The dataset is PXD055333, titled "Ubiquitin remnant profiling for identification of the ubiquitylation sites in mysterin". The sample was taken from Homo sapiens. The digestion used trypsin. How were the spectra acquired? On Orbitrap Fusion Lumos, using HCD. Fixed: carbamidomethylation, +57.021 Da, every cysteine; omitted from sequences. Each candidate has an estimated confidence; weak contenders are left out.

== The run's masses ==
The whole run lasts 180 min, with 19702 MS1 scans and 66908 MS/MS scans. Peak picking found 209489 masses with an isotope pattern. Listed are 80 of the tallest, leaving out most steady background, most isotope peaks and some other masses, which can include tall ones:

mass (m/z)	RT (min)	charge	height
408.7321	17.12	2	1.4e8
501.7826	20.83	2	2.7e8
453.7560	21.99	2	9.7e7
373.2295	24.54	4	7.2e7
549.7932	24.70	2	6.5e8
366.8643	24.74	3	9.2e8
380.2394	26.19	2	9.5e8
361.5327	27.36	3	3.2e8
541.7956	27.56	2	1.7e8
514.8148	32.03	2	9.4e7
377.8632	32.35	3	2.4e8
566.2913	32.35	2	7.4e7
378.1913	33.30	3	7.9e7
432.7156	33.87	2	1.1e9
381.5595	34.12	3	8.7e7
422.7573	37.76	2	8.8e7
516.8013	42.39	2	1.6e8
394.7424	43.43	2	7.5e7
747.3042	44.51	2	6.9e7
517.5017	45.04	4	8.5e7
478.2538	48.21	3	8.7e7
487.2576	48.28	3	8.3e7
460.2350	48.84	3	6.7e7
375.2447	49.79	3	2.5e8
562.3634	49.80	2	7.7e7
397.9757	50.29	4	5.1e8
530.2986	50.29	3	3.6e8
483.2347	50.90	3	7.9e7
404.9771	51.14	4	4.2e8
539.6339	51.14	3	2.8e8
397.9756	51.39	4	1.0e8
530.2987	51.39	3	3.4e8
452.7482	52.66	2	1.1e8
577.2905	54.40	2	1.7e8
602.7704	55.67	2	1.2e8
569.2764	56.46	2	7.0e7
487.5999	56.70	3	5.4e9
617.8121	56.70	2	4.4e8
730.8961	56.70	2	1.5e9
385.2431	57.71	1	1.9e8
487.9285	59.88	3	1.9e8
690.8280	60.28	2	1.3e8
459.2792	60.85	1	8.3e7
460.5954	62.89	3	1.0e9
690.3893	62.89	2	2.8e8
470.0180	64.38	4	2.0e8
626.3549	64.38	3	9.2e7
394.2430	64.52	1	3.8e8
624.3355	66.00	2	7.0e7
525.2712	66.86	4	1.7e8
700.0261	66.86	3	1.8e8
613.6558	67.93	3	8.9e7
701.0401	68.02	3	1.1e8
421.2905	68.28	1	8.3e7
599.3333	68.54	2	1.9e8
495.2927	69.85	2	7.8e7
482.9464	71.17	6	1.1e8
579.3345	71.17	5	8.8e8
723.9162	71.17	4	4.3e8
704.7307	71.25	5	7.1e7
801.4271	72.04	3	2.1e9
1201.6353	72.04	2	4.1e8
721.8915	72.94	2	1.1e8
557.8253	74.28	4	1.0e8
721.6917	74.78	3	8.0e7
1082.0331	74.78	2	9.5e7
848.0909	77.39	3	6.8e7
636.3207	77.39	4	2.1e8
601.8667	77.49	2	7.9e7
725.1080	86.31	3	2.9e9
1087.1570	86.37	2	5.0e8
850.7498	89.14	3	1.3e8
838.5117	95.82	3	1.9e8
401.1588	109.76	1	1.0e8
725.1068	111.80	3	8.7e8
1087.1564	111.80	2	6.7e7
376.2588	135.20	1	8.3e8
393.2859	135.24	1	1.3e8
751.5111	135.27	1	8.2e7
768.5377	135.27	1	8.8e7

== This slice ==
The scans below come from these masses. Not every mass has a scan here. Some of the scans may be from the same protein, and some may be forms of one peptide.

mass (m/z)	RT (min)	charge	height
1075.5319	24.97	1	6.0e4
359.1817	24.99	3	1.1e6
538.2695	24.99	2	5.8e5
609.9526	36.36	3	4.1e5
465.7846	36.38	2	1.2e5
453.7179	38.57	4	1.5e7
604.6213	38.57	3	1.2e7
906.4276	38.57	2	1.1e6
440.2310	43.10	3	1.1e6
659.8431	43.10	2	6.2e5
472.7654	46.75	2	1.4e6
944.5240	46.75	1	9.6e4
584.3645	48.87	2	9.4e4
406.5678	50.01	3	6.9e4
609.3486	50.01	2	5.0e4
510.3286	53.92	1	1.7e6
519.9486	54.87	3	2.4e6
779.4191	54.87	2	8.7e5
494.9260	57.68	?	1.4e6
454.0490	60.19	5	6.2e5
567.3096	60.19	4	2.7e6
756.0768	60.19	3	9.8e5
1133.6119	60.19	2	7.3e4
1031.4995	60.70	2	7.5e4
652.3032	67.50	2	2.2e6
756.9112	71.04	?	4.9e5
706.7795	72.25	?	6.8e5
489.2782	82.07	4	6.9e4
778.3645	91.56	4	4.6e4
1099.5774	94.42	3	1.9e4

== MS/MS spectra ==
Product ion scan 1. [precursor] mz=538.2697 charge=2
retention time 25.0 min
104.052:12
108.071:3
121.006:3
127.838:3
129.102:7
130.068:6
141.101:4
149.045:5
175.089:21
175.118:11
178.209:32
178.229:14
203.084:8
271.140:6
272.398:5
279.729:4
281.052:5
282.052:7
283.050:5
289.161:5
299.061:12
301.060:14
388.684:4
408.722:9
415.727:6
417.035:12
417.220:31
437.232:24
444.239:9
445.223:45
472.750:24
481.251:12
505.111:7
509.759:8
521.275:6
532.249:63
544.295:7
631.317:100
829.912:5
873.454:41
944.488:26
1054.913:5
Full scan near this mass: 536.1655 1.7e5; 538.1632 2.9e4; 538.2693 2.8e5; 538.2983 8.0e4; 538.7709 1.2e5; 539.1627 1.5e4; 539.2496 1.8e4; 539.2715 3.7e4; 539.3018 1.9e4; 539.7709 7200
Matched peaks: 104.052 immonium M, 175.089 a2, 175.118 y1, 203.084 b2, 289.161 y2, 417.220 y3, 437.232 y6 2+, 445.223 b3, 472.750 y7 2+, 532.249 y4, 544.295 b4, 631.317 y5, 873.454 y6, 944.488 y7
Best hit: MAK[GG]VDQNR [99%]
Source protein: Nuclear pore complex protein Nup155 (NUP155, O75694)

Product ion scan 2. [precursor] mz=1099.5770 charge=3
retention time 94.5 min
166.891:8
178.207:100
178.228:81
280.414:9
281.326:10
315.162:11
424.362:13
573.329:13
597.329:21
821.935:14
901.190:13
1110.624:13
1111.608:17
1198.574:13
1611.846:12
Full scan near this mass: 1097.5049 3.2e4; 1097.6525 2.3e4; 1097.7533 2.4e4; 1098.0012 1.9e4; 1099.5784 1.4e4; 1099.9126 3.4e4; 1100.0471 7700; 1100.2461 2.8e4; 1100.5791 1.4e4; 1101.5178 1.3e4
Matched peaks: 573.329 b5, 597.329 y5, 1110.624 y10
Best hit: AQFLIQEEFNK[GG]ETGQPLVGIETLPPDLR [60%]
Source protein: Ubiquitin carboxyl-terminal hydrolase 25 (USP25, Q9UHP3), if the peptide is right

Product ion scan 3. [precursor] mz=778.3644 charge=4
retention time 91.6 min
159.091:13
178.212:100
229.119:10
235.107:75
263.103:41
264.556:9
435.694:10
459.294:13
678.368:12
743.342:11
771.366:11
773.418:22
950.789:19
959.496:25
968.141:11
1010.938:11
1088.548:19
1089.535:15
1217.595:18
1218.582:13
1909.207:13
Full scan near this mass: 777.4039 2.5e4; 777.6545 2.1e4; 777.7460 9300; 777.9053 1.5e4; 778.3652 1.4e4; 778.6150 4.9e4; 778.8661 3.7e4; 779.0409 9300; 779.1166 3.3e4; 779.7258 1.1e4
Matched peaks: 159.091 immonium W, 229.119 int(VE), 235.107 a2, 263.103 b2, 459.294 y4, 773.418 y7, 959.496 y8, 1088.548 y9, 1217.595 y10
Best hit: DFVEEDNQRFEK[GG]ELEEWDAQLAQK [90%]
Source protein: Ubiquitin carboxyl-terminal hydrolase 25 (USP25, Q9UHP3)

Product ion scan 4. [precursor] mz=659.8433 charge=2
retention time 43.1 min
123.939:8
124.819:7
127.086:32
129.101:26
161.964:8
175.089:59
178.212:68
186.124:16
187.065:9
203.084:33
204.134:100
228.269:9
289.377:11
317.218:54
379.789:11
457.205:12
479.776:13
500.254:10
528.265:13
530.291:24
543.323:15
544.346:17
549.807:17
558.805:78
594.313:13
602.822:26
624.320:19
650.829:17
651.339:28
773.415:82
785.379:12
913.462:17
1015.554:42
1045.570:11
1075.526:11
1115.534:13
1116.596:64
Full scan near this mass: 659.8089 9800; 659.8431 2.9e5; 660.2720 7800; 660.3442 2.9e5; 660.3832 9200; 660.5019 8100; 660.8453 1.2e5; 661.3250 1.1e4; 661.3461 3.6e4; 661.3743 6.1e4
Matched peaks: 129.101 y1-H2O, 175.089 a2, 186.124 y2-H2O, 203.084 b2, 204.134 y2, 317.218 y3, 457.205 int(DNNL), 528.265 b4-H2O, 544.346 y5, 558.805 y9 2+, 624.320 y10 2+, 773.415 y7, 1015.554 y8, 1116.596 y9
Best hit: AMTK[GG]DNNLLGK [99%]
Source protein: Heat shock cognate 71 kDa protein (HSPA8, P11142) (or a close relative)

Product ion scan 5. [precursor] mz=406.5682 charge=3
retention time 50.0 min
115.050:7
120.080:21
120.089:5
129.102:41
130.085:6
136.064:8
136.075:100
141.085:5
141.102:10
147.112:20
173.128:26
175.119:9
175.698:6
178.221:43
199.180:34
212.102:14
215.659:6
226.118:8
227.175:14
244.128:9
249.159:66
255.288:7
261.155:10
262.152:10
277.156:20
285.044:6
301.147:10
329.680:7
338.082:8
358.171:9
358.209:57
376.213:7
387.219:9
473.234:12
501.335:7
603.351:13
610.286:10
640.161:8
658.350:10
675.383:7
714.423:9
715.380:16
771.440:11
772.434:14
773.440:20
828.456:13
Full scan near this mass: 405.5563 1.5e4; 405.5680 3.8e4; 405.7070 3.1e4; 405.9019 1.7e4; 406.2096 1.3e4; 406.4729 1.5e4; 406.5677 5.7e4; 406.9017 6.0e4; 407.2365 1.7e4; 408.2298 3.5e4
Matched peaks: 129.102 y1-H2O, 130.085 y1-NH3, 136.075 immonium Y, 147.112 y1, 199.180 int(LI-CO), 212.102 int(PN), 227.175 int(LI), 244.128 y2-NH3, 249.159 a2, 261.155 y2, 277.156 b2, 358.171 int(K[GG]D), 358.209 y3, 473.234 y4, 715.380 y5, 828.456 y6
Best hit: YLILK[GG]DPNK [99%]
Source protein: Eukaryotic translation initiation factor 3 subunit D (EIF3D, O15371)

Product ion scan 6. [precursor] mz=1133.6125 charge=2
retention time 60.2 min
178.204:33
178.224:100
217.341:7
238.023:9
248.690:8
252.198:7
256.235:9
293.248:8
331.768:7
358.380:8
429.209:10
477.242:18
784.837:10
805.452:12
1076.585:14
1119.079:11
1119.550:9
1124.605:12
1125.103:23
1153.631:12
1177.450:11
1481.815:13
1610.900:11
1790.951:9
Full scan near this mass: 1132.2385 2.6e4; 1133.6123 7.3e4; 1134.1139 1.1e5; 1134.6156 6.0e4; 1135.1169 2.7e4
Matched peaks: 429.209 b3, 477.242 y5, 805.452 y15 2+, 1124.605 parent-H2O 2+, 1125.103 parent-NH3 2+, 1153.631 y11, 1481.815 y14
Best hit: DAK[GG]LDKSQIHDIVLVGGSTR [90%]
Source protein: Heat shock cognate 71 kDa protein (HSPA8, P11142)

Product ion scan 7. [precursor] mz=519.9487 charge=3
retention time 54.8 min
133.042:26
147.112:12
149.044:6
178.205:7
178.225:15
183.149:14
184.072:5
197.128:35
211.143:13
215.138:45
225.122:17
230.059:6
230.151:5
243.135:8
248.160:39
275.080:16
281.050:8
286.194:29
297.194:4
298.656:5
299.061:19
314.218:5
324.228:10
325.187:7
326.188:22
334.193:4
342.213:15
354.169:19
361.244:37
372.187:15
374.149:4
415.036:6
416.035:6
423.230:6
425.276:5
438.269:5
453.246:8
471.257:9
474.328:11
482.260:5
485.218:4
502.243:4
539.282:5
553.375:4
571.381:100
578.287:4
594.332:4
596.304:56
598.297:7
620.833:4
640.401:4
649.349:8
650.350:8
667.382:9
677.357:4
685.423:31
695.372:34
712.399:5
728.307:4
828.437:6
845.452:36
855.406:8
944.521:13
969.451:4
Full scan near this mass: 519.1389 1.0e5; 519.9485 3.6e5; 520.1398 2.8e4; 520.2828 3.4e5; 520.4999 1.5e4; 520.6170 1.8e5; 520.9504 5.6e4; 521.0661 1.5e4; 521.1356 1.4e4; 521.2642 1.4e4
Matched peaks: 133.042 immonium C(cam), 147.112 y1, 183.149 int(PI-CO), 211.143 int(PI), 215.138 a2, 225.122 b2-H2O, 230.151 y2-H2O, 243.135 b2, 248.160 y2, 275.080 int(CN), 286.194 y5 2+, 298.656 b4-H2O 2+, 314.218 int(K[GG]V-CO), 324.228 int(PII), 325.187 int(NPI), 342.213 int(K[GG]V), 354.169 b3-H2O, 361.244 y3, 372.187 int(EK[GG]), 374.149 int(VCN), 423.230 y7 2+, 425.276 int(PIIT), 438.269 int(NPII), 453.246 int(EK[GG]V-H2O), 471.257 int(EK[GG]V), 474.328 y4, 485.218 int(CNPI), 502.243 int(K[GG]VC), 553.375 y5-H2O, 571.381 y5, 596.304 b4-H2O, 649.349 y10-H2O 2+, 685.423 y6, 695.372 b5-H2O, 845.452 y7, 855.406 b6-H2O, 944.521 y8, 969.451 b7-H2O
Best hit: ELEK[GG]VCNPIITK [99%]
Source protein: Heat shock cognate 71 kDa protein (HSPA8, P11142)

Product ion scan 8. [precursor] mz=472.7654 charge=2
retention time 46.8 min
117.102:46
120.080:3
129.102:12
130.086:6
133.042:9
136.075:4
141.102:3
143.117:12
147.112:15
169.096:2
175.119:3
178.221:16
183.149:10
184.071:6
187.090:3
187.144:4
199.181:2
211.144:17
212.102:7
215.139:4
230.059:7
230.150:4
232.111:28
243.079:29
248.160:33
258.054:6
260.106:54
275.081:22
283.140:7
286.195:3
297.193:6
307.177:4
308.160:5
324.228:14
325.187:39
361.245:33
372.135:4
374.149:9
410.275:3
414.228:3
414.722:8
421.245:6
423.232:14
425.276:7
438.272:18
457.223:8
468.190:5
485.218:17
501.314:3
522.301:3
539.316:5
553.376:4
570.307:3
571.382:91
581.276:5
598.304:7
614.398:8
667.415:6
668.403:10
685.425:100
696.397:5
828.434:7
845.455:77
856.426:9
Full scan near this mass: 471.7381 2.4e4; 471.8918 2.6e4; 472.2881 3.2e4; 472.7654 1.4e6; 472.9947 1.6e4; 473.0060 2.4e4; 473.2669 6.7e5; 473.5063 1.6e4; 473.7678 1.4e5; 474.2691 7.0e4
Against scan 7, the neutral mass is about 613.31 Da lighter. Shared peaks include scan 7's y1, y2, y3, y5, y5 2+, y6, y7 and y7 2+.
Matched peaks: 129.102 y1-H2O, 130.086 y1-NH3, 133.042 immonium C(cam), 147.112 y1, 183.149 int(PI-CO), 187.144 int(IT-CO), 211.144 int(PI), 212.102 int(NP), 215.139 int(IT), 230.150 y2-H2O, 232.111 a2, 248.160 y2, 260.106 b2, 275.081 int(CN), 286.195 y5 2+, 324.228 int(PII), 325.187 int(NPI), 361.245 y3, 372.135 int(CNP), 374.149 b3, 414.228 y7-H2O 2+, 414.722 y7-NH3 2+, 423.232 y7 2+, 425.276 int(PIIT), 438.272 int(NPII), 485.218 int(CNPI), 553.376 y5-H2O, 571.382 y5, 667.415 y6-H2O, 668.403 y6-NH3, 685.425 y6, 828.434 y7-NH3, 845.455 y7
Best hit: VCNPIITK [99%]
Source protein: Heat shock cognate 71 kDa protein (HSPA8, P11142)

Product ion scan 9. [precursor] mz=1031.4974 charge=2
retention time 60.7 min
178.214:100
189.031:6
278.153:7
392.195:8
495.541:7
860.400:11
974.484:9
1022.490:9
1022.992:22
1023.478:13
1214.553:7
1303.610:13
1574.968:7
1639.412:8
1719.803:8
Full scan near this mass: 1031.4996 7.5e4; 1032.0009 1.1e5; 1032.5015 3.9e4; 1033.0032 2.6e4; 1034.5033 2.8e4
Matched peaks: 278.153 y2, 392.195 y3, 860.400 y7, 1022.490 parent-H2O 2+, 1022.992 parent-NH3 2+, 1303.610 y11, 1719.803 y14
Best hit: DKVSSK[GG]NSLESYAFNMK [80%]; alternatively DK[GG]VSSKNSLESYAFNMK [5%]
Localization is not certain.
Source protein: Heat shock cognate 71 kDa protein (HSPA8, P11142)

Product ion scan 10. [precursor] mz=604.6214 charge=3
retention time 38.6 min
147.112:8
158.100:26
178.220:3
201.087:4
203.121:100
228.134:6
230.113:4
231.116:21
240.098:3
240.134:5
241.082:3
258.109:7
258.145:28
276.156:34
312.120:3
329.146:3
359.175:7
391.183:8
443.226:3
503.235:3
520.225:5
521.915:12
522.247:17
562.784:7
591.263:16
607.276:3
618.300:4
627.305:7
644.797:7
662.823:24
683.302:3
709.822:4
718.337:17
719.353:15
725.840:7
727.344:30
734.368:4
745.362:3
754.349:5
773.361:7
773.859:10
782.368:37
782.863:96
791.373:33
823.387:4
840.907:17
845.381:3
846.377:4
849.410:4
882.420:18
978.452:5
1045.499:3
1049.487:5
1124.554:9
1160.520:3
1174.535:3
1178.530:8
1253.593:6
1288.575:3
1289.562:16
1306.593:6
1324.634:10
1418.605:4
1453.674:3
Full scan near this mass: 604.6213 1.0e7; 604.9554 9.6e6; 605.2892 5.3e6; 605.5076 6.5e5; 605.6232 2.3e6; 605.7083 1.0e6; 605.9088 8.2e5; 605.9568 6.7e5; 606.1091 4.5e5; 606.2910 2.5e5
Matched peaks: 147.112 y1, 201.087 int(EA), 203.121 a2, 228.134 int(VQ), 230.113 int(QE-CO), 231.116 b2, 240.098 int(QE-H2O), 258.109 int(QE), 258.145 y2-H2O, 276.156 y2, 329.146 int(QEA), 359.175 b3, 391.183 y3, 443.226 int(AEK[GG]), 520.225 y4, 562.784 y8 2+, 591.263 y5, 618.300 y9-H2O 2+, 627.305 y9 2+, 662.823 y10 2+, 718.337 y11-H2O 2+, 719.353 y6, 727.344 y11 2+, 782.368 y12-H2O 2+, 782.863 y12-NH3 2+, 791.373 y12 2+, 840.907 y13 2+, 882.420 y7, 1124.554 y8, 1253.593 y9, 1324.634 y10, 1453.674 y11
Best hit: MVQEAEK[GG]YKAEDEK [99%]
Source protein: Heat shock cognate 71 kDa protein (HSPA8, P11142)

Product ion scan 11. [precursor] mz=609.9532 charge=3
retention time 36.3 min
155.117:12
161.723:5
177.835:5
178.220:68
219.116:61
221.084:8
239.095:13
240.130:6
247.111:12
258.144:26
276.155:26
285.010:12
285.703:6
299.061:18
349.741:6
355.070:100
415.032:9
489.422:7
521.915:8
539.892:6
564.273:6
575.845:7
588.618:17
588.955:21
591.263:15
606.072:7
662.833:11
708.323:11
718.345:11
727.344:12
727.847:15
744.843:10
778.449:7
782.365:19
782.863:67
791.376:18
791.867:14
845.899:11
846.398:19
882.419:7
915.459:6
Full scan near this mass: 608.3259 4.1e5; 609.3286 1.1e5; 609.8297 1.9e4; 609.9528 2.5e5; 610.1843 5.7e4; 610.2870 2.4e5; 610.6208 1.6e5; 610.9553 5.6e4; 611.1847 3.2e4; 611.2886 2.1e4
Relative to scan 10, the neutral mass is about 16.00 Da heavier. The peaks in common include scan 10's y2, y5, y7, y10 2+, y11 2+ and y12 2+. Shifted by that mass: that scan's b2 to 247.111.
Matched peaks: 219.116 a2, 247.111 b2, 258.144 y2-H2O, 276.155 y2, 588.618 parent-CH4SO 3+, 588.955 parent-CH4SO 3+ iso1, 591.263 y5, 662.833 y10 2+, 718.345 y11-H2O 2+, 727.344 y11 2+, 727.847 y11 2+ iso1, 782.365 y12-H2O 2+, 782.863 y12-NH3 2+, 791.376 y12 2+, 882.419 y7
Best hit: M[Oxidation]VQEAEK[GG]YKAEDEK [80%]; alternatively M[Oxidation]VQEAEKYK[GG]AEDEK [5%]
Localization is not certain.
Source protein: Heat shock cognate 71 kDa protein (HSPA8, P11142)

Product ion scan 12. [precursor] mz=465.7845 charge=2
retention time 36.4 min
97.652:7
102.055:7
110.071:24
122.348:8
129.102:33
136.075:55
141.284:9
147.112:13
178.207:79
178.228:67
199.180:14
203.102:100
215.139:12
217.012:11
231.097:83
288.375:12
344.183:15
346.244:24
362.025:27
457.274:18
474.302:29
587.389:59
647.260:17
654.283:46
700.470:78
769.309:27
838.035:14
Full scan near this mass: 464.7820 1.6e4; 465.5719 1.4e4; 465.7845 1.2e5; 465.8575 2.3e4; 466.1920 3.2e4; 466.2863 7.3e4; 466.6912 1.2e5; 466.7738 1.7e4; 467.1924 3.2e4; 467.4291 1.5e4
Matched peaks: 102.055 immonium E, 129.102 y1-H2O, 147.112 y1, 203.102 a2, 231.097 b2, 344.183 b3, 346.244 y3, 474.302 y4, 587.389 y5, 700.470 y6
Best hit: TELIQKAK [99%]
Source protein: 14-3-3 protein theta (YWHAQ, P27348)

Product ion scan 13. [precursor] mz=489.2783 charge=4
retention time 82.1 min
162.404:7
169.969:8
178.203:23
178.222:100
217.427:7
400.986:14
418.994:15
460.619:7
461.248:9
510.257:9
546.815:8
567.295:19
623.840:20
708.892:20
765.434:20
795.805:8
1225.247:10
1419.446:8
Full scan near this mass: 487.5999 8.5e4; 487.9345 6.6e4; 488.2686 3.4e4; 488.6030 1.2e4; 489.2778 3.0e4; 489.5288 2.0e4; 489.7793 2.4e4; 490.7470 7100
Matched peaks: 567.295 y8 2+, 623.840 y9 2+, 708.892 y11 2+, 765.434 y12 2+
Best hit: VDLPLAVLSK[GG]MDINRR [90%]
Source protein: dCTP pyrophosphatase 1 (DCTPP1, Q9H773)

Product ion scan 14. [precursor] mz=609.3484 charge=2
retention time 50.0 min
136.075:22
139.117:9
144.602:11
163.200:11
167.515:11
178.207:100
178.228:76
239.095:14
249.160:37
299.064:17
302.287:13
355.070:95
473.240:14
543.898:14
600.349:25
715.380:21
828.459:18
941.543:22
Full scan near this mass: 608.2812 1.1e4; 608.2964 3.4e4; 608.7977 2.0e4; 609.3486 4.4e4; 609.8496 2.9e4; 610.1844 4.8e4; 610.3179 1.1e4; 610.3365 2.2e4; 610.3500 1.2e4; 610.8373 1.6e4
The same neutral mass as scan 5, at another charge and at about the same time. The peaks in common include that scan's y4, y5 and y6.
Matched peaks: 136.075 immonium Y, 249.160 a2, 473.240 y4, 600.349 parent-H2O 2+, 715.380 y5, 828.459 y6, 941.543 y7
Best hit: YLILK[GG]DPNK [95%]; alternatively YLILKDPNK[GG] [5%]
Localization is not certain.
Source protein: Eukaryotic translation initiation factor 3 subunit D (EIF3D, O15371)

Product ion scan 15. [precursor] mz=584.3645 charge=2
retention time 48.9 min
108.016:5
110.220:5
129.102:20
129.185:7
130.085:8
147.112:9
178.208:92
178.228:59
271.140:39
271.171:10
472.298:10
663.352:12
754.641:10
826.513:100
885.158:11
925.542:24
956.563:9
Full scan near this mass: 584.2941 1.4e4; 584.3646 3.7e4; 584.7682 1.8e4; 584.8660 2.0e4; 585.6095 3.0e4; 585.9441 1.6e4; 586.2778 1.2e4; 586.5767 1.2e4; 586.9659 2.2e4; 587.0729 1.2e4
Matched peaks: nothing assigned
Best hit: not identified

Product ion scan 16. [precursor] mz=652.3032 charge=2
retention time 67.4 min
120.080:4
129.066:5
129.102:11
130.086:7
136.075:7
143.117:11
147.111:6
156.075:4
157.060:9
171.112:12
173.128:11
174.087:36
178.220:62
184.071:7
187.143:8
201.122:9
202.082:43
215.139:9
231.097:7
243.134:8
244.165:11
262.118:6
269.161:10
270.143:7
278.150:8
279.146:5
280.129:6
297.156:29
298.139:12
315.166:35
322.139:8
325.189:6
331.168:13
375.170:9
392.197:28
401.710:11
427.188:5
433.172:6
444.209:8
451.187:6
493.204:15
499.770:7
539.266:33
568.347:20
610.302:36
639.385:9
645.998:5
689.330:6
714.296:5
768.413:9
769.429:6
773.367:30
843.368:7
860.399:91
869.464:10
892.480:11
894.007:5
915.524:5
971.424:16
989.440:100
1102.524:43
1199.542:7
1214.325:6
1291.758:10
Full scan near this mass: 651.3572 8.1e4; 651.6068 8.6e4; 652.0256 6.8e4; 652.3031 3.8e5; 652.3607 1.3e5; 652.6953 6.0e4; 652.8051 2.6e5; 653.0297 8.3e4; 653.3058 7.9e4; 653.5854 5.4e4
Matched peaks: 120.080 immonium F, 129.102 y1-H2O, 130.086 y1-NH3, 136.075 immonium Y, 147.111 y1, 173.128 int(SL-CO), 174.087 a2, 184.071 b2-H2O, 201.122 int(SL), 202.082 b2, 215.139 int(LE-CO), 243.134 int(LE), 262.118 int(FN), 278.150 y2, 297.156 b3-H2O, 298.139 b3-NH3, 315.166 b3, 322.139 int(SYA), 375.170 y3-NH3, 392.197 y3, 427.188 b4-NH3, 444.209 b4, 539.266 y4, 610.302 y5, 773.367 y6, 843.368 y7-NH3, 860.399 y7, 971.424 y8-H2O, 989.440 y8, 1102.524 y9
Best hit: NSLESYAFNMK [99%]
Source protein: Heat shock cognate 71 kDa protein (HSPA8, P11142)

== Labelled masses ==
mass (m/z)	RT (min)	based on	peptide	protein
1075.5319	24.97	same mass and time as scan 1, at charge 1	MAK[GG]VDQNR	NUP155
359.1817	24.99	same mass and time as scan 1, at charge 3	MAK[GG]VDQNR	NUP155
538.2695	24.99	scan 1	MAK[GG]VDQNR	NUP155
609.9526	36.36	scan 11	M[Oxidation]VQEAEK[GG]YKAEDEK (site uncertain)	HSPA8
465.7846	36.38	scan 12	TELIQKAK	YWHAQ
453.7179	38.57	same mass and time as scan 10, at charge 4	MVQEAEK[GG]YKAEDEK	HSPA8
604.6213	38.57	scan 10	MVQEAEK[GG]YKAEDEK	HSPA8
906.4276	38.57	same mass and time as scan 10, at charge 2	MVQEAEK[GG]YKAEDEK	HSPA8
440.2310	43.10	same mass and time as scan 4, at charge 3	AMTK[GG]DNNLLGK	HSPA8 (or a close relative)
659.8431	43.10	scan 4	AMTK[GG]DNNLLGK	HSPA8 (or a close relative)
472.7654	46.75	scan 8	VCNPIITK	HSPA8
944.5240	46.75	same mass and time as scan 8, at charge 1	VCNPIITK	HSPA8
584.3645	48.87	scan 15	unknown	-
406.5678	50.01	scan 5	YLILK[GG]DPNK	EIF3D
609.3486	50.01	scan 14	YLILK[GG]DPNK (site uncertain)	EIF3D
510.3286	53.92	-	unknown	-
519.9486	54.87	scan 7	ELEK[GG]VCNPIITK	HSPA8
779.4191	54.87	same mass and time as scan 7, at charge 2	ELEK[GG]VCNPIITK	HSPA8
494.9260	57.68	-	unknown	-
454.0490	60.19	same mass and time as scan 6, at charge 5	DAK[GG]LDKSQIHDIVLVGGSTR	HSPA8
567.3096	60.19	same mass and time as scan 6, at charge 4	DAK[GG]LDKSQIHDIVLVGGSTR	HSPA8
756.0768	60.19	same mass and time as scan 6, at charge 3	DAK[GG]LDKSQIHDIVLVGGSTR	HSPA8
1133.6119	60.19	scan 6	DAK[GG]LDKSQIHDIVLVGGSTR	HSPA8
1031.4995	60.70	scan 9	DKVSSK[GG]NSLESYAFNMK (site uncertain)	HSPA8
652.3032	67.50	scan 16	NSLESYAFNMK	HSPA8
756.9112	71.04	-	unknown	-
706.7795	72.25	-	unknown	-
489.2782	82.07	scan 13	VDLPLAVLSK[GG]MDINRR	DCTPP1
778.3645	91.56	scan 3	DFVEEDNQRFEK[GG]ELEEWDAQLAQK	USP25
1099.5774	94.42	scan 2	AQFLIQEEFNK[GG]ETGQPLVGIETLPPDLR (uncertain)	USP25, if the peptide is right

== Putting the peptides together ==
- Scans 4, 6, 7, 8, 9, 10, 11 and 16: 7 peptides of Heat shock cognate 71 kDa protein (HSPA8, P11142). These scans cover residues 323-342, 448-458, 518-531, 534-550 and 598-609 of its 646 residues. 1 of the peptides could also come from a close relative.